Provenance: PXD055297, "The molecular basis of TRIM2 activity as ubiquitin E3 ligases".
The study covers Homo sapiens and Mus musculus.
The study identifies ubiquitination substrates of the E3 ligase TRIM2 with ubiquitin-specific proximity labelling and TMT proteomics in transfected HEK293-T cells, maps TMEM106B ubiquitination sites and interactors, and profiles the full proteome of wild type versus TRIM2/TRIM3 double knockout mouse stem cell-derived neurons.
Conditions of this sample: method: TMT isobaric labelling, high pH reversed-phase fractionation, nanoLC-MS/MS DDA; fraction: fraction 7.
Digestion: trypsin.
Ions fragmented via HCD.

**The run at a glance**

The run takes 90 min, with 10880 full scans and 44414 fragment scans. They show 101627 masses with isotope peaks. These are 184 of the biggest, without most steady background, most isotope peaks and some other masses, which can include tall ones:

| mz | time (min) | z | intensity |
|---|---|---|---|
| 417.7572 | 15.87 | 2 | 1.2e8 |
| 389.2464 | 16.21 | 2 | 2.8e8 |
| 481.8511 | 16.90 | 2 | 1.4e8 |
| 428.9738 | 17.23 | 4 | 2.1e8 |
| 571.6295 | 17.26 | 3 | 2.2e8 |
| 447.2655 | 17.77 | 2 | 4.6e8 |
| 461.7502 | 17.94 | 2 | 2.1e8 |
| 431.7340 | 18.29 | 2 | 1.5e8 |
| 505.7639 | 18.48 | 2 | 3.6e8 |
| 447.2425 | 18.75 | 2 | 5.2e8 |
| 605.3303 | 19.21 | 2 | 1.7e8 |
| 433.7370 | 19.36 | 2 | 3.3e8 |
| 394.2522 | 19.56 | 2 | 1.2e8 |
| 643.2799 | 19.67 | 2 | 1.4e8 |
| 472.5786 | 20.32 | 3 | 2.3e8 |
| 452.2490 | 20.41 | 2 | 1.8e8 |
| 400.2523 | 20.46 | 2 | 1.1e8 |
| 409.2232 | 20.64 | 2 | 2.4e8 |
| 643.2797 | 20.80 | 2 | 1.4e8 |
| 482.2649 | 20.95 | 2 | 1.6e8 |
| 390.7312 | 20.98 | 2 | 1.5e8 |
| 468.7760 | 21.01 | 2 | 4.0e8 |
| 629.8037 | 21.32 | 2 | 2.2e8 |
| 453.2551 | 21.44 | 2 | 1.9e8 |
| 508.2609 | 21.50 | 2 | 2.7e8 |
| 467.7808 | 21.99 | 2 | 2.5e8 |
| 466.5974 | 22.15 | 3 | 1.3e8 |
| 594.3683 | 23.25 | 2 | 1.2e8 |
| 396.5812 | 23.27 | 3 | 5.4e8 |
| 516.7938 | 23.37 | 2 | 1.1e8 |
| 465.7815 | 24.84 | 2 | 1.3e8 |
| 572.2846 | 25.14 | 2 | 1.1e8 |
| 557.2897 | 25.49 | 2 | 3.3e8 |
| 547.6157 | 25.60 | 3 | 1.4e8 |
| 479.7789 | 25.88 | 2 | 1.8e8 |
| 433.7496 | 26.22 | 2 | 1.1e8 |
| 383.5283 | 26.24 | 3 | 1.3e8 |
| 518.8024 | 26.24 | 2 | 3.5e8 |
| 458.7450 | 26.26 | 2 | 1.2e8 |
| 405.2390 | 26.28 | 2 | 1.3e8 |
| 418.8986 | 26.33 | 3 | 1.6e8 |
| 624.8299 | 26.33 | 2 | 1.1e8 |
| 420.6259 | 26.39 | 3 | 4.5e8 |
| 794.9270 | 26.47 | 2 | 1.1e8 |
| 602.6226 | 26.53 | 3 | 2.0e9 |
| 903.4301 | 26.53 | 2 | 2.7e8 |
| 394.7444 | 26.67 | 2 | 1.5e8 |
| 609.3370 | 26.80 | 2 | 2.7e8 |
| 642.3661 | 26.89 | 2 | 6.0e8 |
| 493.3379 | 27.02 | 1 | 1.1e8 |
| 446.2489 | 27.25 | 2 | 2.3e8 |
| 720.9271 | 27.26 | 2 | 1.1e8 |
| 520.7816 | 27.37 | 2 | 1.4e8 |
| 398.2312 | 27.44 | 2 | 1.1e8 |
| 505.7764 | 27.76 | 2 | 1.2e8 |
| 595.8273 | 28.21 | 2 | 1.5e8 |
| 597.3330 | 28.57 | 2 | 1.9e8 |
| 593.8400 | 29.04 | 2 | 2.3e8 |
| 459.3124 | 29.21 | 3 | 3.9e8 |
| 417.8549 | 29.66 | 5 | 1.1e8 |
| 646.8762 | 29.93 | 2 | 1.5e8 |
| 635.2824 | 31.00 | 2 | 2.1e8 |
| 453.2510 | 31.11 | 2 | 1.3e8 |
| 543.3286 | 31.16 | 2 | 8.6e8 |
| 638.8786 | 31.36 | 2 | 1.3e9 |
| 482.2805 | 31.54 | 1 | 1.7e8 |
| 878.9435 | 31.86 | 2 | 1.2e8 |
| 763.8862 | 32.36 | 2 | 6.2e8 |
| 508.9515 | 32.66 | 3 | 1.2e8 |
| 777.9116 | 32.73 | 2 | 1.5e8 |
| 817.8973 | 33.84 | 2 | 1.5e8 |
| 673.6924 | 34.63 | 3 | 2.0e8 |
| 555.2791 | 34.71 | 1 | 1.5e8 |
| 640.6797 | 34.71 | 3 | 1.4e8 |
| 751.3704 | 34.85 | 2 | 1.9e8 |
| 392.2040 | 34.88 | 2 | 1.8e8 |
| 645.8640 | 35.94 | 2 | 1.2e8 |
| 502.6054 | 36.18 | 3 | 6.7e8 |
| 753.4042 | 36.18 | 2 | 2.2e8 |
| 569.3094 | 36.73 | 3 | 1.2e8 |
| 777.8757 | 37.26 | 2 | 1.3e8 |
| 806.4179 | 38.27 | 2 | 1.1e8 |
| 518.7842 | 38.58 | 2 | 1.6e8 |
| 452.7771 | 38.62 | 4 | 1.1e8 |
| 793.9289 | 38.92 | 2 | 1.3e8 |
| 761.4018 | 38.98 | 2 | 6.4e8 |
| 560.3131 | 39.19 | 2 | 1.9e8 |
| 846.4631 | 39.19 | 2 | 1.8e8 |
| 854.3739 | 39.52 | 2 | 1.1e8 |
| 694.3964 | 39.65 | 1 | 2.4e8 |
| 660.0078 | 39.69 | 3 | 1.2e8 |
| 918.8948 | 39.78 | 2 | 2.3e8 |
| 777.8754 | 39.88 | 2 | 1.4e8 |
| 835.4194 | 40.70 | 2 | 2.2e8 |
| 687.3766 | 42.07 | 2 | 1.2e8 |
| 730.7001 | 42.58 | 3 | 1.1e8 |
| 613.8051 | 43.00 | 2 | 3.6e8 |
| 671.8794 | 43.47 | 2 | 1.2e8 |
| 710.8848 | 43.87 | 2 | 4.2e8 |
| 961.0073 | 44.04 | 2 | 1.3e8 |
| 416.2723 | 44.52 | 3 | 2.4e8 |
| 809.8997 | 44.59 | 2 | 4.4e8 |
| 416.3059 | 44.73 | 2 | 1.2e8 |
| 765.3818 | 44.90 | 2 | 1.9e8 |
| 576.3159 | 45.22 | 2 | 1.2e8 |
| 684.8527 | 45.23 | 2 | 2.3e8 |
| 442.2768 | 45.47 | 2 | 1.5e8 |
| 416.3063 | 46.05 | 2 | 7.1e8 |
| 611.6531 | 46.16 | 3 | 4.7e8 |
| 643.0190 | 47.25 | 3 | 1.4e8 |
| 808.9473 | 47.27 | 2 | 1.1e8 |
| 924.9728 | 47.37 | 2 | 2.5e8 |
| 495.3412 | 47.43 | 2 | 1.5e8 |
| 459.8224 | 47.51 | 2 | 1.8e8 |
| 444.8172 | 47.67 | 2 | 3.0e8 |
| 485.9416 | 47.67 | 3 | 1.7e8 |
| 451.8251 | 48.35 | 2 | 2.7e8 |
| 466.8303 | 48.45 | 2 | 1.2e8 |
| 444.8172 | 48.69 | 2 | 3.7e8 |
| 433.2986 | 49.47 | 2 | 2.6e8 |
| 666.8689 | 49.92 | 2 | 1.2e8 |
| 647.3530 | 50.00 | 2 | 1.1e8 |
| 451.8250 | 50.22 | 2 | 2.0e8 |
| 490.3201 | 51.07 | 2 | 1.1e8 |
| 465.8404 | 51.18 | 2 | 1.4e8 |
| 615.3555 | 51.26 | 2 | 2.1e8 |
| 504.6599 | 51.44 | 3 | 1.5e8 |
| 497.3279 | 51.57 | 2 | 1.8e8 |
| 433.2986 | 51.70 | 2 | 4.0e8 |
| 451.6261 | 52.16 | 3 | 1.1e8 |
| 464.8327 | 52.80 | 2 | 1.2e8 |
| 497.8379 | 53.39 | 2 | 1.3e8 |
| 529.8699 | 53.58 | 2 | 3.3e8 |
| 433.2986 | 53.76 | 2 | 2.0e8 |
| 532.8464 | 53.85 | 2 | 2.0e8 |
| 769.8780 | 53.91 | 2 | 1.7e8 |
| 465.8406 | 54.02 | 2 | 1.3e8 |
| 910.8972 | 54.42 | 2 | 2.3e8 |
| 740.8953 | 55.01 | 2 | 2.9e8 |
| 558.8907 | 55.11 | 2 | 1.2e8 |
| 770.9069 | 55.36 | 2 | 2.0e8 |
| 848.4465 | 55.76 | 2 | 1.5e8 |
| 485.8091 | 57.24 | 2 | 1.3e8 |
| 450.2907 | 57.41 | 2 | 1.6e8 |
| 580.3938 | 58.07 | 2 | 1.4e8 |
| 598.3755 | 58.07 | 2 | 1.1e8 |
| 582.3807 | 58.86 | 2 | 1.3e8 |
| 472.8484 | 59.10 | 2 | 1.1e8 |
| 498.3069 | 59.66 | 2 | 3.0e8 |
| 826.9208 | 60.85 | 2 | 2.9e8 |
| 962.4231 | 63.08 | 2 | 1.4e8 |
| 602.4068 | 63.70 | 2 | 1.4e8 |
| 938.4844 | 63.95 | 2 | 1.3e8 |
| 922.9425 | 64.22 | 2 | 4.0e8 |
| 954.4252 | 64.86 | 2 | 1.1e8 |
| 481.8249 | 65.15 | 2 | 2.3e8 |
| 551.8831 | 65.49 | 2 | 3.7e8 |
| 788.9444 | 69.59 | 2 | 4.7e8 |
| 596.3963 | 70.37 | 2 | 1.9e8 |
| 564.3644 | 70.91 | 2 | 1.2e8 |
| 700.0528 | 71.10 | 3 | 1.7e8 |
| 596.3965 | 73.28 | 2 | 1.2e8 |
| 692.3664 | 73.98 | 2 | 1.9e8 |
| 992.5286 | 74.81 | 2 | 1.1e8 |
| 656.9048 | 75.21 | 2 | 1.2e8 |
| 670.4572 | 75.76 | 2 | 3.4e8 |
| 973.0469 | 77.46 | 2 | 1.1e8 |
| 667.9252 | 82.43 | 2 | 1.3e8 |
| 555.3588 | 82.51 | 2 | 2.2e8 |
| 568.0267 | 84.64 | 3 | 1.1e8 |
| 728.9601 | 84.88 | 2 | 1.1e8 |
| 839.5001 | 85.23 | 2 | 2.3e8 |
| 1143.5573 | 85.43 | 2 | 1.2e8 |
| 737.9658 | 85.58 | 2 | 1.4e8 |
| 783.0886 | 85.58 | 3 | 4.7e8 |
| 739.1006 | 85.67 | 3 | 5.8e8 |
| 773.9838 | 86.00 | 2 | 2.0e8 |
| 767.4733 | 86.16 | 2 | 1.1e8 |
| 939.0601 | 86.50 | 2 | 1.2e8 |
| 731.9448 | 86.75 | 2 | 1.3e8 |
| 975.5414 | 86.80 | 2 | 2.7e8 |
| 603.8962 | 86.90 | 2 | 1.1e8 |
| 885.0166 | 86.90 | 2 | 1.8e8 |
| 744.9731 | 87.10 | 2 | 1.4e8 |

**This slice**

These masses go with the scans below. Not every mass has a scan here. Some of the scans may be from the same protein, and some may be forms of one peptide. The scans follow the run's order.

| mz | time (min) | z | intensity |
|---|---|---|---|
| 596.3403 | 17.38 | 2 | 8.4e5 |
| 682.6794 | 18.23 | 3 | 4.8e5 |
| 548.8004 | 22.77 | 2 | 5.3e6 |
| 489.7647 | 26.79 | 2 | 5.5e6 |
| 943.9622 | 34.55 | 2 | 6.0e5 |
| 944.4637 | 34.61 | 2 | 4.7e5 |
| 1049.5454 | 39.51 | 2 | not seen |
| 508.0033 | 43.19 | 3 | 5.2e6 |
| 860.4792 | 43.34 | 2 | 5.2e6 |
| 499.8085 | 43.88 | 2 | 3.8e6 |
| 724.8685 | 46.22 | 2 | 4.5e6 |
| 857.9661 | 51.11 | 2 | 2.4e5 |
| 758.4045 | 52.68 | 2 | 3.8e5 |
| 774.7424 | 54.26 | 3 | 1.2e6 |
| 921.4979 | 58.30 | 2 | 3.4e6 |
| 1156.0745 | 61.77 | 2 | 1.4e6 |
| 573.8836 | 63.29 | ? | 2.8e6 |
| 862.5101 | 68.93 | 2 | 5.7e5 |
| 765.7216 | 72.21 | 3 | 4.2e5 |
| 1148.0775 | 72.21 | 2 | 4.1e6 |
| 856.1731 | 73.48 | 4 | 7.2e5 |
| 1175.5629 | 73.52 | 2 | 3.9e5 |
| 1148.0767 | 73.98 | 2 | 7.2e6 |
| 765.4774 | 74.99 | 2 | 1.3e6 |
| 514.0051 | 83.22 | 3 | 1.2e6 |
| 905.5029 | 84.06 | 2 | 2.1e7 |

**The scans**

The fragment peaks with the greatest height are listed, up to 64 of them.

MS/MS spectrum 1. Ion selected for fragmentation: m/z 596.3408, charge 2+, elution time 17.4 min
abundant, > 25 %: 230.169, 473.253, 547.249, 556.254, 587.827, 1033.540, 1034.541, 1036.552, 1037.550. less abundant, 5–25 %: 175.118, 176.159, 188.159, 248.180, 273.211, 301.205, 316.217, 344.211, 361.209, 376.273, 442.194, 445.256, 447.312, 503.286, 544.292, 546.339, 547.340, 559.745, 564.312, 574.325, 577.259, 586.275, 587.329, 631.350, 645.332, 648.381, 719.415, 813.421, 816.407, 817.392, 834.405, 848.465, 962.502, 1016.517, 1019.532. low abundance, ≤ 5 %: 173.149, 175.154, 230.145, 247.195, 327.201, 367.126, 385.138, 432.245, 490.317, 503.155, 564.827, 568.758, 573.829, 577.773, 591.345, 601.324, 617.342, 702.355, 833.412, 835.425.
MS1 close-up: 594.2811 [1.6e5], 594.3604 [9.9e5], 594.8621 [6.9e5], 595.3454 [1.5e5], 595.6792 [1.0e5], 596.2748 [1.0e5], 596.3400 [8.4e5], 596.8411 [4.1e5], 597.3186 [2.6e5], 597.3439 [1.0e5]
Proposed sequence: (+229.16)-NEATGNK(+229.16)
Match confidence: high
Peak annotations: 376.273 y1 | 490.317 y2 | 547.340 y3 | 648.381 y4 | 719.415 y5 | 848.465 y6 | 344.211 b1 | 473.253 b2 | 544.292 b3 | 645.332 b4 | 702.355 b5 | 816.407 b6 | 631.350 y4-NH3 | 316.217 a1 | 445.256 a2 | 617.342 a4 | 587.329 parent-H2O(2+) | 587.827 parent-NH3(2+) | 230.169 intact tag

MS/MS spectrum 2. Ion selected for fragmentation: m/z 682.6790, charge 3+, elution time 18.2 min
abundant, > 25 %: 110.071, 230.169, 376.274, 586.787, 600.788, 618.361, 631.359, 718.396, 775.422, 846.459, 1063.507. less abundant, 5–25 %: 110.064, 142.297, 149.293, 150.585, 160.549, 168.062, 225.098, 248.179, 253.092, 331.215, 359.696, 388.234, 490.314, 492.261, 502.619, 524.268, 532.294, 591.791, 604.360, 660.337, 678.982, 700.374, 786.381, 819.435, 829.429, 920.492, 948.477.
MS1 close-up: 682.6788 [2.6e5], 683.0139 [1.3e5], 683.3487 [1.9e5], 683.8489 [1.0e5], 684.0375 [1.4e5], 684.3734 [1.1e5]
Proposed sequence: (+229.16)-TGSGVSTEDHAGNNNK(+229.16)
Match confidence: high
Peak annotations: 376.274 y1 | 490.314 y2 | 604.360 y3 | 775.422 y5 | 846.459 y6 | 492.261 y7(2+) | 786.381 y13(2+) | 331.215 b1 | 388.234 b2 | 532.294 b4 | 631.359 b5 | 718.396 b6 | 819.435 b7 | 948.477 b8 | 1063.507 b9 | 600.788 b10(2+) | 829.429 y6-NH3 | 700.374 b6-H2O | 225.098 int DH-CO | 253.092 int DH | 110.071 immonium H | 230.169 intact tag

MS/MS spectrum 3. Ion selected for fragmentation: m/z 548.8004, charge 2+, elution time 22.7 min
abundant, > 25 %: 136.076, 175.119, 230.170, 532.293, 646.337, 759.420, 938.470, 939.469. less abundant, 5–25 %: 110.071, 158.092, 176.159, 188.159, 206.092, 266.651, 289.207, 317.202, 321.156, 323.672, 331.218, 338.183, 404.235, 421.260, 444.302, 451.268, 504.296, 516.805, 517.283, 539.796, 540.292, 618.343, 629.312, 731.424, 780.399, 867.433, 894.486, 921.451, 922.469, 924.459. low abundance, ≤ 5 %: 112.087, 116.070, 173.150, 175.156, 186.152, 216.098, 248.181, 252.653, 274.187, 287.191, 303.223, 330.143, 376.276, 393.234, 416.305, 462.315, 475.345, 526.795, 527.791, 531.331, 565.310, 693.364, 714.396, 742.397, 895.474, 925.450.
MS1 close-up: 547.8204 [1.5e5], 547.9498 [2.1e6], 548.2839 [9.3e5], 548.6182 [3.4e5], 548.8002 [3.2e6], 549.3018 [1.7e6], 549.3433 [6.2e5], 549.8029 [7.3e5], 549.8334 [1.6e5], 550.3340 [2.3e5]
Proposed sequence: (+229.16)-SSQNLYR
Match confidence: high
Peak annotations: 175.119 y1 | 338.183 y2 | 451.268 y3 | 565.310 y4 | 693.364 y5 | 780.399 y6 | 317.202 b1 | 404.235 b2 | 532.293 b3 | 646.337 b4 | 759.420 b5 | 158.092 y1-NH3 | 321.156 y2-NH3 | 629.312 b4-NH3 | 742.397 b5-NH3 | 289.207 a1 | 504.296 a3 | 618.343 a4 | 731.424 a5 | 539.796 parent-H2O(2+) | 540.292 parent-NH3(2+) | 216.098 int SQ | 330.143 int SQN | 112.087 immonium R-NH3 | 136.076 immonium Y | 230.170 intact tag

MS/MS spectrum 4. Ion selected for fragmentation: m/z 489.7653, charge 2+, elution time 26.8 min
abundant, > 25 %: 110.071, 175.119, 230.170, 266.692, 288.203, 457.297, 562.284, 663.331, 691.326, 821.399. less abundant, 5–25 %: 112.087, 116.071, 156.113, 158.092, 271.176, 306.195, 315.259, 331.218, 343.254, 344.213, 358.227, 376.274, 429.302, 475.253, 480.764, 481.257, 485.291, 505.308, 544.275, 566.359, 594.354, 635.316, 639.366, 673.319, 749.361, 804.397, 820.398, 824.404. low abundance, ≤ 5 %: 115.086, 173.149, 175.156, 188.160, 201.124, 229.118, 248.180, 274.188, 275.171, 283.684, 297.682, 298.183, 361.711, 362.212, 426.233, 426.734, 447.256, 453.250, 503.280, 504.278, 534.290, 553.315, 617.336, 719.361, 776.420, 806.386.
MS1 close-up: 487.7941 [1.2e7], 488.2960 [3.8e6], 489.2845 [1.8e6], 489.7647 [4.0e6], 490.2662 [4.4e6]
Proposed sequence: (+229.16)-GGMSELR
Match confidence: medium
Close rivals: (+229.16)-GGMSLER [very low]
Peak annotations for the first candidate: 175.119 y1 | 288.203 y2 | 504.278 y4 | 635.316 y5 | 344.213 b2 | 475.253 b3 | 562.284 b4 | 691.326 b5 | 158.092 y1-NH3 | 271.176 y2-NH3 | 544.275 b4-H2O | 673.319 b5-H2O | 447.256 a3 | 534.290 a4 | 663.331 a5 | 480.764 parent-H2O(2+) | 112.087 immonium R-NH3 | 230.170 intact tag

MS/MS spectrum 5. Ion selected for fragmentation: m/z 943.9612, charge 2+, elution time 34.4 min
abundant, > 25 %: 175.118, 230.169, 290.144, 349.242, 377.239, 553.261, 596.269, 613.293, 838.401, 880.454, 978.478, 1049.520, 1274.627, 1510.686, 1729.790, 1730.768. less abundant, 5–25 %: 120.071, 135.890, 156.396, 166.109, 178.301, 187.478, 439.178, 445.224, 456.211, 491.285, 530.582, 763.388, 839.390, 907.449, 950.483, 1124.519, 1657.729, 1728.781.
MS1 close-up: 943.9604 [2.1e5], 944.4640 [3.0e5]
Proposed sequence: (+229.16)-FGGSGQGSAAPQPPEDR
Match confidence: high
Peak annotations: 175.118 y1 | 290.144 y2 | 613.293 y5 | 838.401 y7 | 1124.519 y11 | 1510.686 y16 | 377.239 b1 | 491.285 b3 | 763.388 b6 | 907.449 b8 | 978.478 b9 | 1049.520 b10 | 1274.627 b12 | 596.269 y5-NH3 | 349.242 a1 | 950.483 a9 | 439.178 int PPED | 230.169 intact tag

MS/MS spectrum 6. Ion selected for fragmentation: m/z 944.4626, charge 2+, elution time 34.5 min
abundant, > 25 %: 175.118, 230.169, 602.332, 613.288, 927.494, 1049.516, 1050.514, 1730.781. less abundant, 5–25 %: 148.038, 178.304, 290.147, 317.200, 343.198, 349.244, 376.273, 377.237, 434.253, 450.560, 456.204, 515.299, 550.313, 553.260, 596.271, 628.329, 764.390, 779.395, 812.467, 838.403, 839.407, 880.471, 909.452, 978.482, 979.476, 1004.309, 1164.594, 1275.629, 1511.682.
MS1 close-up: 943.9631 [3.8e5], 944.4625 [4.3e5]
Proposed sequence: (+229.16)-FGGSGQGSAAPQPPEDR isolated at M+1
Match confidence: fairly high
Peak annotations: 175.118 y1 | 290.147 y2 | 613.288 y5 | 838.403 y7 | 377.237 b1 | 434.253 b2 | 978.482 b9 | 1049.516 b10 | 596.271 y5-NH3 | 349.244 a1 | 230.169 intact tag | 839.407 y7+i | 1050.514 b10+i

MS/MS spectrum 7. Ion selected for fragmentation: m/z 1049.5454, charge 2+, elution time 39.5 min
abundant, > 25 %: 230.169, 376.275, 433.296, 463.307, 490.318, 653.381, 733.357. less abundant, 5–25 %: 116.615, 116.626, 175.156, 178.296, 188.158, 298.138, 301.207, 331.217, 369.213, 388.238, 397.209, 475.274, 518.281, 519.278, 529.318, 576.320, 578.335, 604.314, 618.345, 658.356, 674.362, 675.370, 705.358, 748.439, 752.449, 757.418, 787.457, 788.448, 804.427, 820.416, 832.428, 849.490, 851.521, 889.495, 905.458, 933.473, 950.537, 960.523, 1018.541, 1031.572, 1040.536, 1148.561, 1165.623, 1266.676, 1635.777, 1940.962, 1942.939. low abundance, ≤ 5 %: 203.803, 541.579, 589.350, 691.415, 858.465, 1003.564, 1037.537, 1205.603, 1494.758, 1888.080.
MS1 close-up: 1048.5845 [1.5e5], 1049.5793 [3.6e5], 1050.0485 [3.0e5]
Proposed sequence: (+229.16)-TGSEEVTSQTTGIDSK(+229.16)
Match confidence: high
Peak annotations: 376.275 y1 | 463.307 y2 | 578.335 y3 | 691.415 y4 | 748.439 y5 | 849.490 y6 | 950.537 y7 | 1165.623 y9 | 1266.676 y10 | 331.217 b1 | 388.238 b2 | 475.274 b3 | 604.314 b4 | 733.357 b5 | 832.428 b6 | 933.473 b7 | 1148.561 b9 | 1635.777 b14 | 674.362 y11-H2O(2+) | 576.320 a4 | 705.358 a5 | 804.427 a6 | 1040.536 parent-H2O(2+) | 230.169 intact tag

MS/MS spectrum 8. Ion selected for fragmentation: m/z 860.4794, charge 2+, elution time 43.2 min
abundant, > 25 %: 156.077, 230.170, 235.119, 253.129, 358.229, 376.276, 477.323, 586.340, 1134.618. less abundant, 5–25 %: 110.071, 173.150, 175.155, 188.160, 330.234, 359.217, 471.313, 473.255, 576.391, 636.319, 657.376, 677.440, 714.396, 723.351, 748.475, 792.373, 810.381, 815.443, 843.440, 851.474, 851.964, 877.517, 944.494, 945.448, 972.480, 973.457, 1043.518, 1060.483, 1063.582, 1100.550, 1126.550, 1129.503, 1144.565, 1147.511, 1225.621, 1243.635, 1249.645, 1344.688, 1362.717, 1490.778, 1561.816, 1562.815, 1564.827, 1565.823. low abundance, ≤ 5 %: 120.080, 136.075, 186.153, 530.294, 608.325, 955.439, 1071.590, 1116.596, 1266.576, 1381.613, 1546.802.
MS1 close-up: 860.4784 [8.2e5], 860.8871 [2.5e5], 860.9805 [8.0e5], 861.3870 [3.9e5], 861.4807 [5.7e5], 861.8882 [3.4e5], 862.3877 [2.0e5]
Proposed sequence: (+229.16)-QLDAGEEATVTK(+229.16)
Match confidence: high
Peak annotations: 376.276 y1 | 477.323 y2 | 576.391 y3 | 677.440 y4 | 748.475 y5 | 877.517 y6 | 1063.582 y8 | 1134.618 y9 | 1249.645 y10 | 358.229 b1 | 471.313 b2 | 586.340 b3 | 657.376 b4 | 714.396 b5 | 843.440 b6 | 972.480 b7 | 1043.518 b8 | 1144.565 b9 | 1243.635 b10 | 1344.688 b11 | 1126.550 b9-H2O | 1225.621 b10-H2O | 330.234 a1 | 815.443 a6 | 944.494 a7 | 851.474 parent-H2O(2+) | 851.964 parent-NH3(2+) | 230.170 intact tag

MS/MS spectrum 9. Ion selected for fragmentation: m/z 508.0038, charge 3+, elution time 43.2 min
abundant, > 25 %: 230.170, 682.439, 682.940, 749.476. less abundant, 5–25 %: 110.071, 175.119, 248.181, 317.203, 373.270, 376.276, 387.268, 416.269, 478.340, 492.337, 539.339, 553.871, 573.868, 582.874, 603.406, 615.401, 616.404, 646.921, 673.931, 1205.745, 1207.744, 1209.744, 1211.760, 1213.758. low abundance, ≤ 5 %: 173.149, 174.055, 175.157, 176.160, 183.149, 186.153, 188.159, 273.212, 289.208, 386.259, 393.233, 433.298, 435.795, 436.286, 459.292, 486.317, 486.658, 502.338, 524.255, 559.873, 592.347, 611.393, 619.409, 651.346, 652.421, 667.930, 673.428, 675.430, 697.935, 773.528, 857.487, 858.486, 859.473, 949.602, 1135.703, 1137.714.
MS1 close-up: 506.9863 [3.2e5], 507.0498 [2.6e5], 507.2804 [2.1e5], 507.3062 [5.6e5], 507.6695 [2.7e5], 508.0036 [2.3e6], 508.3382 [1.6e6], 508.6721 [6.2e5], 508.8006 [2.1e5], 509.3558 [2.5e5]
Proposed sequence: (+229.16)-SVK(+229.16)PIYK(+229.16)
Match confidence: high
Peak annotations: 376.276 y1 | 539.339 y2 | 652.421 y3 | 749.476 y4 | 553.871 y5(2+) | 603.406 y6(2+) | 317.203 b1 | 416.269 b2 | 773.528 b3 | 387.268 b3(2+) | 435.795 b4(2+) | 492.337 b5(2+) | 573.868 b6(2+) | 289.208 a1 | 230.170 intact tag

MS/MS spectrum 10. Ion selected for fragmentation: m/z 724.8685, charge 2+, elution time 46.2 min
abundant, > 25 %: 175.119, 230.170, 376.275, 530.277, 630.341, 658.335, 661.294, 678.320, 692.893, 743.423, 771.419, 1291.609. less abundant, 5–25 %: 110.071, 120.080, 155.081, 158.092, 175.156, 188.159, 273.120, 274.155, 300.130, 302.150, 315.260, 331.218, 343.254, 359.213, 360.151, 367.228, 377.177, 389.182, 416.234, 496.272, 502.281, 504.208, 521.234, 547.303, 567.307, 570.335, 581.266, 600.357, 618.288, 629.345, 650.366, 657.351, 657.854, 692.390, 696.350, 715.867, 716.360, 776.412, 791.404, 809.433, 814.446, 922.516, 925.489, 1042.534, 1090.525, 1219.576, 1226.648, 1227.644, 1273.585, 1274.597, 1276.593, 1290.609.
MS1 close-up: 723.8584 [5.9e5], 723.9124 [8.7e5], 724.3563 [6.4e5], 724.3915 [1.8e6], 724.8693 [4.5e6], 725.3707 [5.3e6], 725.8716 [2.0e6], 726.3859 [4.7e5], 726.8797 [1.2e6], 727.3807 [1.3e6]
Proposed sequence: (+229.16)-EGNQIPGFSDR
Match confidence: high
Peak annotations: 175.119 y1 | 377.177 y3 | 581.266 y5 | 678.320 y6 | 791.404 y7 | 1090.525 y10 | 359.213 b1 | 416.234 b2 | 530.277 b3 | 658.335 b4 | 771.419 b5 | 925.489 b7 | 158.092 y1-NH3 | 273.120 y2-NH3 | 360.151 y3-NH3 | 661.294 y6-NH3 | 331.218 a1 | 502.281 a3 | 630.341 a4 | 743.423 a5 | 715.867 parent-H2O(2+) | 716.360 parent-NH3(2+) | 155.081 int PG | 300.130 int GNQ | 302.150 int PGF | 389.182 int PGFS | 504.208 int PGFSD | 120.080 immonium F | 230.170 intact tag

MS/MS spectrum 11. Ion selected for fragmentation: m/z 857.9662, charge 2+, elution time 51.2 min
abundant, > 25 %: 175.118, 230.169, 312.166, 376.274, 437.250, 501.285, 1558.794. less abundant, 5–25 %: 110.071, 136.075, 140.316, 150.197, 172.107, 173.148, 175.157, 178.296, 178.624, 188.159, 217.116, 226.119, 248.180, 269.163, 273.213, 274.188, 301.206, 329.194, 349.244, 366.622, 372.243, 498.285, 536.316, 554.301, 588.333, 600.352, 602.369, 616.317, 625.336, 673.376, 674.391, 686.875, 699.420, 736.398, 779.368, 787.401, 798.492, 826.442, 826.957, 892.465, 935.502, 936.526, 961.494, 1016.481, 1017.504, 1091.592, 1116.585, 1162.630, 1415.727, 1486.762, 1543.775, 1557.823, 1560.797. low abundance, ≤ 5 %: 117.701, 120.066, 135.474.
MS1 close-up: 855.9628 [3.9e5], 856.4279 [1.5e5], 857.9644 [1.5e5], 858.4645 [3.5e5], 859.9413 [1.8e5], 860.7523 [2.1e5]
Proposed sequence: (+229.16)-AAEVVVYEAPQPGR
Match confidence: high
Peak annotations: 175.118 y1 | 329.194 y3 | 554.301 y5 | 625.336 y6 | 301.206 b1 | 372.243 b2 | 501.285 b3 | 600.352 b4 | 699.420 b5 | 798.492 b6 | 312.166 y3-NH3 | 273.213 a1 | 136.075 immonium Y | 230.169 intact tag

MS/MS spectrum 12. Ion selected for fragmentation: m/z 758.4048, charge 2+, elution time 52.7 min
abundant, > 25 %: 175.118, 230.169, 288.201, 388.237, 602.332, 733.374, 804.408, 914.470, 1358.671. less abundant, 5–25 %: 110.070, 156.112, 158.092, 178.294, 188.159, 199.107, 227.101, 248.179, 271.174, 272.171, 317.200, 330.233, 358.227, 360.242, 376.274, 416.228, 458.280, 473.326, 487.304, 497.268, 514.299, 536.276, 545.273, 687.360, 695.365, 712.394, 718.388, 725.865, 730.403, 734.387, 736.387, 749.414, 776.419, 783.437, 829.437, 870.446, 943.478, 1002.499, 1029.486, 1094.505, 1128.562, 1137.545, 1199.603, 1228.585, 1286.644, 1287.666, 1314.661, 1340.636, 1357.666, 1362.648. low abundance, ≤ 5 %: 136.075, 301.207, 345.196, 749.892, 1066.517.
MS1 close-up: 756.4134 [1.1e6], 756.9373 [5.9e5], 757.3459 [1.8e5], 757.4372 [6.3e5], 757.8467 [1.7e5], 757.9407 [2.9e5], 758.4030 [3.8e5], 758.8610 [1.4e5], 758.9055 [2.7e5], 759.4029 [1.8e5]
Proposed sequence: (+229.16)-SAVDMAPTPELR
Match confidence: high
Peak annotations: 175.118 y1 | 288.201 y2 | 514.299 y4 | 712.394 y6 | 783.437 y7 | 914.470 y8 | 1128.562 y10 | 1199.603 y11 | 317.200 b1 | 388.237 b2 | 487.304 b3 | 602.332 b4 | 733.374 b5 | 804.408 b6 | 1002.499 b8 | 158.092 y1-NH3 | 271.174 y2-NH3 | 497.268 y4-NH3 | 695.365 y6-NH3 | 360.242 a2 | 749.892 parent-NH3(2+) | 199.107 int PT | 227.101 int PE | 230.169 intact tag

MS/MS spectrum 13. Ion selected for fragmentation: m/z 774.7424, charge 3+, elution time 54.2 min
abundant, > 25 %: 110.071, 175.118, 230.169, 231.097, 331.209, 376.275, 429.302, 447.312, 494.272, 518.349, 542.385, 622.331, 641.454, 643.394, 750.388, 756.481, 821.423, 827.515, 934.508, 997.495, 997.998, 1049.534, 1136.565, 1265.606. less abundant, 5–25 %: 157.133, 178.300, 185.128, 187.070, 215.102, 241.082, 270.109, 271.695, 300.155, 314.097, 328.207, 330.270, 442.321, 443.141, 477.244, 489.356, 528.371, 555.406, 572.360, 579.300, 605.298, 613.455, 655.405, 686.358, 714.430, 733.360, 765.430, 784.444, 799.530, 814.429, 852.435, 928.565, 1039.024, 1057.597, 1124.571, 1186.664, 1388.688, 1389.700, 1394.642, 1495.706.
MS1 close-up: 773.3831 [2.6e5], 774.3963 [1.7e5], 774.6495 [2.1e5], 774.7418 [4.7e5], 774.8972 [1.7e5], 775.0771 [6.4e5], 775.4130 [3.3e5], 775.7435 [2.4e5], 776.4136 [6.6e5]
Proposed sequence: LAK(+229.16)VDATEESDLAQQYGVR
Match confidence: high
Peak annotations: 175.118 y1 | 331.209 y3 | 494.272 y4 | 622.331 y5 | 750.388 y6 | 821.423 y7 | 934.508 y8 | 1049.534 y9 | 1136.565 y10 | 1265.606 y11 | 1394.642 y12 | 1495.706 y13 | 185.128 b2 | 542.385 b3 | 271.695 b3(2+) | 641.454 b4 | 756.481 b5 | 827.515 b6 | 928.565 b7 | 1057.597 b8 | 477.244 y4-NH3 | 605.298 y5-NH3 | 733.360 y6-NH3 | 157.133 a2 | 613.455 a4 | 187.070 int DA | 215.102 int VD | 231.097 int TE | 300.155 int DLA | 429.302 int AK(+229.16) | 528.371 int AK(+229.16)V | 572.360 int K(+229.16)VD | 643.394 int AK(+229.16)VD | 230.169 intact tag

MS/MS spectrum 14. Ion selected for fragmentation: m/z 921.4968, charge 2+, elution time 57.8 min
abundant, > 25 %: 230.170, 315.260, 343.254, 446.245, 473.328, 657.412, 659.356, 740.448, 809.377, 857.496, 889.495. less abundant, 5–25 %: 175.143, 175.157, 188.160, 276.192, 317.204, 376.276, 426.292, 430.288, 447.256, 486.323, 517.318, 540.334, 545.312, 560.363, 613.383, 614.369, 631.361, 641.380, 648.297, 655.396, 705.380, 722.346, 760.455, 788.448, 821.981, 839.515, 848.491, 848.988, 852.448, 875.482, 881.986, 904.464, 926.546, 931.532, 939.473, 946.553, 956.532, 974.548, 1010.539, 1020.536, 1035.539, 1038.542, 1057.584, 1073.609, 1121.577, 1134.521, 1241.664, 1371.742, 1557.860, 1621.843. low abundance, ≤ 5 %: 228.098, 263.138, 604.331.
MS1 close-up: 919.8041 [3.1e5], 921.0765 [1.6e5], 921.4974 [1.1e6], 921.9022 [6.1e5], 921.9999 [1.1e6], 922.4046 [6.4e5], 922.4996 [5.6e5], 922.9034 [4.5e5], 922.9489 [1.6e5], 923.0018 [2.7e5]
Proposed sequence: (+229.16)-IM(+15.99)NTFSVM(+15.99)PSPK(+229.16)
Match confidence: high
Peak annotations: 376.276 y1 | 473.328 y2 | 560.363 y3 | 657.412 y4 | 343.254 b1 | 604.331 b3 | 705.380 b4 | 852.448 b5 | 939.473 b6 | 1038.542 b7 | 740.448 y5-CH4SO | 839.515 y6-CH4SO | 926.546 y7-CH4SO | 426.292 b2-CH4SO | 540.334 b3-CH4SO | 641.380 b4-CH4SO | 788.448 b5-CH4SO | 875.482 b6-CH4SO | 974.548 b7-CH4SO | 1020.536 b7-H2O | 315.260 a1 | 889.495 parent-CH4SO(2+) | 230.170 intact tag

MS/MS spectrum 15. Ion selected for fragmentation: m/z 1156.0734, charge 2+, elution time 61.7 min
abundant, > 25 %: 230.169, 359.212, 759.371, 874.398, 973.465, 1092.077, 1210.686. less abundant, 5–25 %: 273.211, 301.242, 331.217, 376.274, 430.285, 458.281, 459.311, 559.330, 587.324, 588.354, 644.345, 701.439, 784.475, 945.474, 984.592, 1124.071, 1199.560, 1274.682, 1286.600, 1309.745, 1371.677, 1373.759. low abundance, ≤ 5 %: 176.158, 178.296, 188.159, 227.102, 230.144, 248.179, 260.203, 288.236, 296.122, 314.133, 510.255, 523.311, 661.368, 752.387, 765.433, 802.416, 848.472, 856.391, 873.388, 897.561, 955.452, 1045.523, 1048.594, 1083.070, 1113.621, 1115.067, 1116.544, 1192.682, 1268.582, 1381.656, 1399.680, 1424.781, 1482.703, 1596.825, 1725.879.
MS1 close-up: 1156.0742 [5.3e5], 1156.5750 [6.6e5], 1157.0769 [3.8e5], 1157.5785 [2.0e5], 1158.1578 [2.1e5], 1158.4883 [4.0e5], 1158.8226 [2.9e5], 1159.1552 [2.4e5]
Proposed sequence: (+229.16)-EVEGDDVPESIM(+15.99)LEM(+15.99)K(+229.16)
Match confidence: high
Peak annotations: 376.274 y1 | 523.311 y2 | 765.433 y4 | 359.212 b1 | 458.281 b2 | 587.324 b3 | 644.345 b4 | 759.371 b5 | 874.398 b6 | 973.465 b7 | 1199.560 b9 | 1286.600 b10 | 1399.680 b11 | 459.311 y2-CH4SO | 588.354 y3-CH4SO | 701.439 y4-CH4SO | 848.472 y5-CH4SO | 1048.594 y7-CH4SO | 1274.682 y9-CH4SO | 1373.759 y10-CH4SO | 856.391 b6-H2O | 955.452 b7-H2O | 1268.582 b10-H2O | 1381.656 b11-H2O | 331.217 a1 | 430.285 a2 | 559.330 a3 | 945.474 a7 | 1371.677 a11 | 1124.071 parent-CH4SO(2+) | 227.102 int PE | 296.122 int PES-H2O | 314.133 int PES | 230.169 intact tag

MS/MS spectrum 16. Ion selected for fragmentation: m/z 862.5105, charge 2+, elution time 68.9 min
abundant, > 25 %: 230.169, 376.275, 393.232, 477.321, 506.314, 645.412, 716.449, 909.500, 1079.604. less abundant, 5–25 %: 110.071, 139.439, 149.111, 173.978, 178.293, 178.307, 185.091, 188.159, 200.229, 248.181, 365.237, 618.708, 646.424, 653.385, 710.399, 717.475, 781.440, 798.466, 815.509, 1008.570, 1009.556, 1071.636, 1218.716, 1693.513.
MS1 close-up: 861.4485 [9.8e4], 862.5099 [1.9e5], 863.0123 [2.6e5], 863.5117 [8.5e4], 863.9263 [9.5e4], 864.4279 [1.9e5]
Proposed sequence: (+229.16)-YIFGAQVAPATK(+229.16)
Match confidence: high
Peak annotations: 376.275 y1 | 477.321 y2 | 645.412 y4 | 716.449 y5 | 815.509 y6 | 1071.636 y9 | 1218.716 y10 | 393.232 b1 | 506.314 b2 | 653.385 b3 | 710.399 b4 | 781.440 b5 | 909.500 b6 | 1008.570 b7 | 1079.604 b8 | 365.237 a1 | 230.169 intact tag

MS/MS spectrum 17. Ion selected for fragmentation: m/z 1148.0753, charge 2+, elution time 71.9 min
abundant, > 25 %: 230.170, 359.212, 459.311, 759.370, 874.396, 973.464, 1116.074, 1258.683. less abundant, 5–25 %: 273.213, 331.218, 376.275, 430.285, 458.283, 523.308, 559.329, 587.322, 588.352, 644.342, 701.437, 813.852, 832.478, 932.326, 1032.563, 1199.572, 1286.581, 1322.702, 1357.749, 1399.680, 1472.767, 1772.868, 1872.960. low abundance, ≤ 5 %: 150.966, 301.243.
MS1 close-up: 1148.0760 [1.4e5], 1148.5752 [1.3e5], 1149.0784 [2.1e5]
Against scan 15, the neutral mass is about 16.00 Da lighter. Shared peaks include that scan's b5, b6, b7, b9, b10, b11, y1 and y2.
Proposed sequence: (+229.16)-EVEGDDVPESIMLEM(+15.99)K(+229.16)
Match confidence: high
Peak annotations: 376.275 y1 | 523.308 y2 | 1322.702 y9 | 359.212 b1 | 458.283 b2 | 587.322 b3 | 644.342 b4 | 759.370 b5 | 874.396 b6 | 973.464 b7 | 1199.572 b9 | 1286.581 b10 | 1399.680 b11 | 1772.868 b14 | 459.311 y2-CH4SO | 588.352 y3-CH4SO | 701.437 y4-CH4SO | 832.478 y5-CH4SO | 1258.683 y9-CH4SO | 1357.749 y10-CH4SO | 331.218 a1 | 430.285 a2 | 559.329 a3 | 1116.074 parent-CH4SO(2+) | 230.170 intact tag

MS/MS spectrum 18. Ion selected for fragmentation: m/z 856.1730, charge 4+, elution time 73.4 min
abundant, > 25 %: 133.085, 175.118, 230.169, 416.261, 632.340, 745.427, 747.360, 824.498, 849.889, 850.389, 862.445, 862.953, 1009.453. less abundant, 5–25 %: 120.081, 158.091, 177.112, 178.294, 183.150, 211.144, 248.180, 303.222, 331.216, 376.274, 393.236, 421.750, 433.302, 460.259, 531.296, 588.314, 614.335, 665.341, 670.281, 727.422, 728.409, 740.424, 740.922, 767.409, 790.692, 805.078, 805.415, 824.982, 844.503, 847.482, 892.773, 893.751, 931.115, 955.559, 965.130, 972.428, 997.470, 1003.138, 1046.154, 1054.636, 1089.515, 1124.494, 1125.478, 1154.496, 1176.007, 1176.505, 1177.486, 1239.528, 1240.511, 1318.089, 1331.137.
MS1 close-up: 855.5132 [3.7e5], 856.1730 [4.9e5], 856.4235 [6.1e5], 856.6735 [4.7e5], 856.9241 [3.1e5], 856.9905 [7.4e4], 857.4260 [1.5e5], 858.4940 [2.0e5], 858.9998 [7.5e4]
Proposed sequence: (+229.16)-TEATIPLVPGRDEDFVGRDDFDDTDQLR
Match confidence: fairly high
Close rivals: (+229.16)-TEATIPLVPGRDEDFVGRDDFDTDDQLR [very low]
Peak annotations for the first candidate: 175.118 y1 | 416.261 y3 | 747.360 y6 | 1009.453 y8 | 1124.494 y9 | 1239.528 y10 | 849.889 y14(2+) | 331.216 b1 | 460.259 b2 | 531.296 b3 | 632.340 b4 | 745.427 b5 | 955.559 b7 | 1054.636 b8 | 740.424 b12(2+) | 862.445 b14(2+) | 805.078 b20(3+) | 158.091 y1-NH3 | 1176.007 y20-NH3(2+) | 614.335 b4-H2O | 727.422 b5-H2O | 303.222 a1 | 183.150 int IP-CO | 211.144 int IP | 670.281 int PGRDED | 120.081 immonium F | 230.169 intact tag | 805.415 b20(3+)+i | 850.389 y14(2+)+i | 862.953 b14(2+)+i | 1176.505 y20-NH3(2+)+i

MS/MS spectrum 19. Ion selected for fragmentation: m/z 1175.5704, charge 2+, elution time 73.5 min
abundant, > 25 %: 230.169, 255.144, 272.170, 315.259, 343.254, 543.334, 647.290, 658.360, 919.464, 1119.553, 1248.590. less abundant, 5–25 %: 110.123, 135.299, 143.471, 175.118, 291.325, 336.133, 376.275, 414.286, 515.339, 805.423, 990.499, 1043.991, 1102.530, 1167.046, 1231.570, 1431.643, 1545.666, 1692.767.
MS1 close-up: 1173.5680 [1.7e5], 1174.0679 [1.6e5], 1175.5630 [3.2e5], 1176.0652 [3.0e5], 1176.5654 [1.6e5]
Proposed sequence: (+229.16)-LAEDFNAEEINLDC(+57.02)TNPR
Match confidence: fairly high
Peak annotations: 175.118 y1 | 272.170 y2 | 647.290 y5 | 1102.530 y9 | 1231.570 y10 | 1431.643 y12 | 1545.666 y13 | 1692.767 y14 | 343.254 b1 | 414.286 b2 | 543.334 b3 | 658.360 b4 | 805.423 b5 | 919.464 b6 | 990.499 b7 | 1119.553 b8 | 1248.590 b9 | 255.144 y2-NH3 | 315.259 a1 | 515.339 a3 | 1167.046 parent-NH3(2+) | 230.169 intact tag

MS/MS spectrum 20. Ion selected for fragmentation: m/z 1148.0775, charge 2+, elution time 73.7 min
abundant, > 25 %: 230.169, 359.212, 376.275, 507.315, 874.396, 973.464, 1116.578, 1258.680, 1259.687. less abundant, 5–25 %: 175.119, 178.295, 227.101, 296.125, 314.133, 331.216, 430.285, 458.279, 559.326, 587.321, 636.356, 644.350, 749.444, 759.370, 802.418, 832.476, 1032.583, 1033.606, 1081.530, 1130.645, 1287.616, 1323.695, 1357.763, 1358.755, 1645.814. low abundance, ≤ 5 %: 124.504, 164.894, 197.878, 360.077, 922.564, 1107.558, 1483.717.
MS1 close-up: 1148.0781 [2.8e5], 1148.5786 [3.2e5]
Same precursor as scan 17, but 2 min later. A modification may sit on another residue here, which would move the fragments between the two sites. Recurring here: scan 17's b1, b2, b3, b4, b5, b6, b7 and y1.
Proposed sequence: (+229.16)-EVEGDDVPESIM(+15.99)LEMK(+229.16)
Match confidence: high
Peak annotations: 376.275 y1 | 507.315 y2 | 636.356 y3 | 749.444 y4 | 359.212 b1 | 458.279 b2 | 587.321 b3 | 644.350 b4 | 759.370 b5 | 874.396 b6 | 973.464 b7 | 832.476 y5-CH4SO | 1258.680 y9-CH4SO | 1357.763 y10-CH4SO | 331.216 a1 | 430.285 a2 | 559.326 a3 | 227.101 int PE | 296.125 int PES-H2O | 314.133 int PES | 230.169 intact tag | 1259.687 y9-CH4SO+i

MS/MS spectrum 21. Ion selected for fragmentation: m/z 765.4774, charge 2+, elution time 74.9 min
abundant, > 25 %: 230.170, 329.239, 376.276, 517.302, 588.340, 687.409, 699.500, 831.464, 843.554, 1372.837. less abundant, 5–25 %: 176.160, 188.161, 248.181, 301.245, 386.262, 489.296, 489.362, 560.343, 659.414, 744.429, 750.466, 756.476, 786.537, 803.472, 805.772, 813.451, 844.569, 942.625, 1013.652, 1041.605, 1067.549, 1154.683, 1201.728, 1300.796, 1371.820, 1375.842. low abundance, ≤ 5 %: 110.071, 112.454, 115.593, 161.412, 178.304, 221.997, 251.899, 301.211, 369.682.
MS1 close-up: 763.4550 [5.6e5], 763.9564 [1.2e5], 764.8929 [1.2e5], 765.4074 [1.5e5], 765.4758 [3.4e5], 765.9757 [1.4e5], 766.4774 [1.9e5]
Proposed sequence: (+229.16)-VGMAVGSPLLK(+229.16)
Match confidence: high
Peak annotations: 376.276 y1 | 489.362 y2 | 699.500 y4 | 786.537 y5 | 843.554 y6 | 942.625 y7 | 1013.652 y8 | 1201.728 y10 | 329.239 b1 | 386.262 b2 | 517.302 b3 | 588.340 b4 | 687.409 b5 | 744.429 b6 | 831.464 b7 | 1041.605 b9 | 1154.683 b10 | 813.451 b7-H2O | 301.245 a1 | 560.343 a4 | 659.414 a5 | 803.472 a7 | 756.476 parent-H2O(2+) | 230.170 intact tag

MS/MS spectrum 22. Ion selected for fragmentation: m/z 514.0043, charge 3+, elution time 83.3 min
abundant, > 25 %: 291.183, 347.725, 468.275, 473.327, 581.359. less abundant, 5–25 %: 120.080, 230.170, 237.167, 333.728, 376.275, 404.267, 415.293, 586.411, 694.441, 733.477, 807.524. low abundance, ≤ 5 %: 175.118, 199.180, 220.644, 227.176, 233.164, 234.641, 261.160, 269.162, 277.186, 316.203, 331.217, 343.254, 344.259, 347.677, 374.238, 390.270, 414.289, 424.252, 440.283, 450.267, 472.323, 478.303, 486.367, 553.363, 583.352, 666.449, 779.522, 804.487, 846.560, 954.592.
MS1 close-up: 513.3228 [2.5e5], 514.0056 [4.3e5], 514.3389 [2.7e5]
Proposed sequence: (+229.16)-THILLFLPK(+229.16)
Match confidence: high
Peak annotations: 376.275 y1 | 473.327 y2 | 237.167 y2(2+) | 586.411 y3 | 733.477 y4 | 846.560 y5 | 331.217 b1 | 468.275 b2 | 234.641 b2(2+) | 581.359 b3 | 291.183 b3(2+) | 694.441 b4 | 347.725 b4(2+) | 807.524 b5 | 404.267 b5(2+) | 954.592 b6 | 450.267 b2-H2O | 440.283 a2 | 553.363 a3 | 666.449 a4 | 199.180 int IL-CO | 227.176 int IL | 233.164 int LF-CO | 261.160 int LF | 120.080 immonium F | 230.170 intact tag

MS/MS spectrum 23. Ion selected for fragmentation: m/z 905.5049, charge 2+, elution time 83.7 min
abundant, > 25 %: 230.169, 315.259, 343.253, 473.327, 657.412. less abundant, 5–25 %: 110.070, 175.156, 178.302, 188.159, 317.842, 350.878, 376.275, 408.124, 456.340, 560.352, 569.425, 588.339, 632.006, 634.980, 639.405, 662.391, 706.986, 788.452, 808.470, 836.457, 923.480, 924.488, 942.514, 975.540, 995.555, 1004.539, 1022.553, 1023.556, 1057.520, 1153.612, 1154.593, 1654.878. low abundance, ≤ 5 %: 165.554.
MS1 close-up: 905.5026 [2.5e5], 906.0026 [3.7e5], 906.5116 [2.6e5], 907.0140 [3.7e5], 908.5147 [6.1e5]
Relative to scan 14, the neutral mass is about 31.98 Da lighter. The peaks in common include scan 14's b1, y1, y2 and y4.
Proposed sequence: (+229.16)-IMNTFSVMPSPK(+229.16)
Match confidence: high
Peak annotations: 376.275 y1 | 473.327 y2 | 657.412 y4 | 788.452 y5 | 343.253 b1 | 588.339 b3 | 836.457 b5 | 923.480 b6 | 1022.553 b7 | 639.405 y4-H2O | 1004.539 b7-H2O | 315.259 a1 | 230.169 intact tag

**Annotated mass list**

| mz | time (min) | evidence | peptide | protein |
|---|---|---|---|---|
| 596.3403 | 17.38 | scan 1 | (+229.16)-NEATGNK(+229.16) | Tubb2b (or a close relative) |
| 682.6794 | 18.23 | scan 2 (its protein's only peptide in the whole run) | (+229.16)-TGSGVSTEDHAGNNNK(+229.16) | Pnma8b (rests on one peptide) |
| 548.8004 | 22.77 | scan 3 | (+229.16)-SSQNLYR | Rabl3 |
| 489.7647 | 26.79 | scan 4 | (+229.16)-GGMSELR (uncertain) | - |
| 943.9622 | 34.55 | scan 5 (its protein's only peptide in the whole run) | (+229.16)-FGGSGQGSAAPQPPEDR | Naf1 (rests on one peptide) |
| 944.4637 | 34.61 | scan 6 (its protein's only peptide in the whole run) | (+229.16)-FGGSGQGSAAPQPPEDR isolated at M+1 | Naf1 (rests on one peptide) |
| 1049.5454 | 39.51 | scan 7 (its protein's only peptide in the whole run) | (+229.16)-TGSEEVTSQTTGIDSK(+229.16) | Uncharacterized protein (Q9D927) (rests on one peptide) |
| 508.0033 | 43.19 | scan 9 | (+229.16)-SVK(+229.16)PIYK(+229.16) | Mrps18a |
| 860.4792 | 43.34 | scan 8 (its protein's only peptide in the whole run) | (+229.16)-QLDAGEEATVTK(+229.16) | P4ha2 (rests on one peptide) |
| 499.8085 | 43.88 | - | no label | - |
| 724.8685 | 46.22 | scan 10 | (+229.16)-EGNQIPGFSDR | Rabl3 |
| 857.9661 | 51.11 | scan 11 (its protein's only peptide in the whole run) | (+229.16)-AAEVVVYEAPQPGR | Tprn (rests on one peptide) |
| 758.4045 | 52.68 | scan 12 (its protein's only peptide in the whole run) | (+229.16)-SAVDMAPTPELR | Tnks (rests on one peptide) |
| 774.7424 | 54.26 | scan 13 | LAK(+229.16)VDATEESDLAQQYGVR | P4hb |
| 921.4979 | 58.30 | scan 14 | (+229.16)-IM(+15.99)NTFSVM(+15.99)PSPK(+229.16) | Tubb2b (or a close relative) |
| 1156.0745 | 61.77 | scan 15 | (+229.16)-EVEGDDVPESIM(+15.99)LEM(+15.99)K(+229.16) | Hnrnpul2 |
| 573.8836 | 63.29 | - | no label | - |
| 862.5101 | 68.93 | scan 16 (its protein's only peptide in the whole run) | (+229.16)-YIFGAQVAPATK(+229.16) | PCDH9 (rests on one peptide) |
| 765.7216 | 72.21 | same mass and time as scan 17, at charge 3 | (+229.16)-EVEGDDVPESIMLEM(+15.99)K(+229.16) | Hnrnpul2 |
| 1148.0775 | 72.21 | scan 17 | (+229.16)-EVEGDDVPESIMLEM(+15.99)K(+229.16) | Hnrnpul2 |
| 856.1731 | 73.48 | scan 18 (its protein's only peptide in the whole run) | (+229.16)-TEATIPLVPGRDEDFVGRDDFDDTDQLR | Ndfip1 (rests on one peptide) |
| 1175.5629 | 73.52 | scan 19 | (+229.16)-LAEDFNAEEINLDC(+57.02)TNPR | Rabl3 |
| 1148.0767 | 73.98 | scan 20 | (+229.16)-EVEGDDVPESIM(+15.99)LEMK(+229.16) | Hnrnpul2 |
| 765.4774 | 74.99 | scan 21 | (+229.16)-VGMAVGSPLLK(+229.16) | Mrps18a |
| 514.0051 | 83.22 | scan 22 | (+229.16)-THILLFLPK(+229.16) | P4hb |
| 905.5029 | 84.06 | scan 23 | (+229.16)-IMNTFSVMPSPK(+229.16) | Tubb2b (or a close relative) |

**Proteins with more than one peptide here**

- Scans 1, 14 and 23: 2 peptides of Tubulin beta-2B chain (Tubb2b, Q9CWF2). These scans cover residues 52-58 and 163-174 of its 445 residues. Each could also come from a close relative.
- Scans 3, 10 and 19: 3 peptides of Rab-like protein 3 (Rabl3, Q9D4V7). These scans cover residues 102-108, 167-184 and 212-222 of its 236 residues.
- Scans 9 and 21: 2 peptides of Large ribosomal subunit protein mL66 (Mrps18a, Q99N85). These scans cover residues 158-164 and 172-182 of its 196 residues.
- Scans 13 and 22: 2 peptides of Protein disulfide-isomerase (P4hb, P09103). These scans cover residues 81-99 and 257-265 of its 509 residues.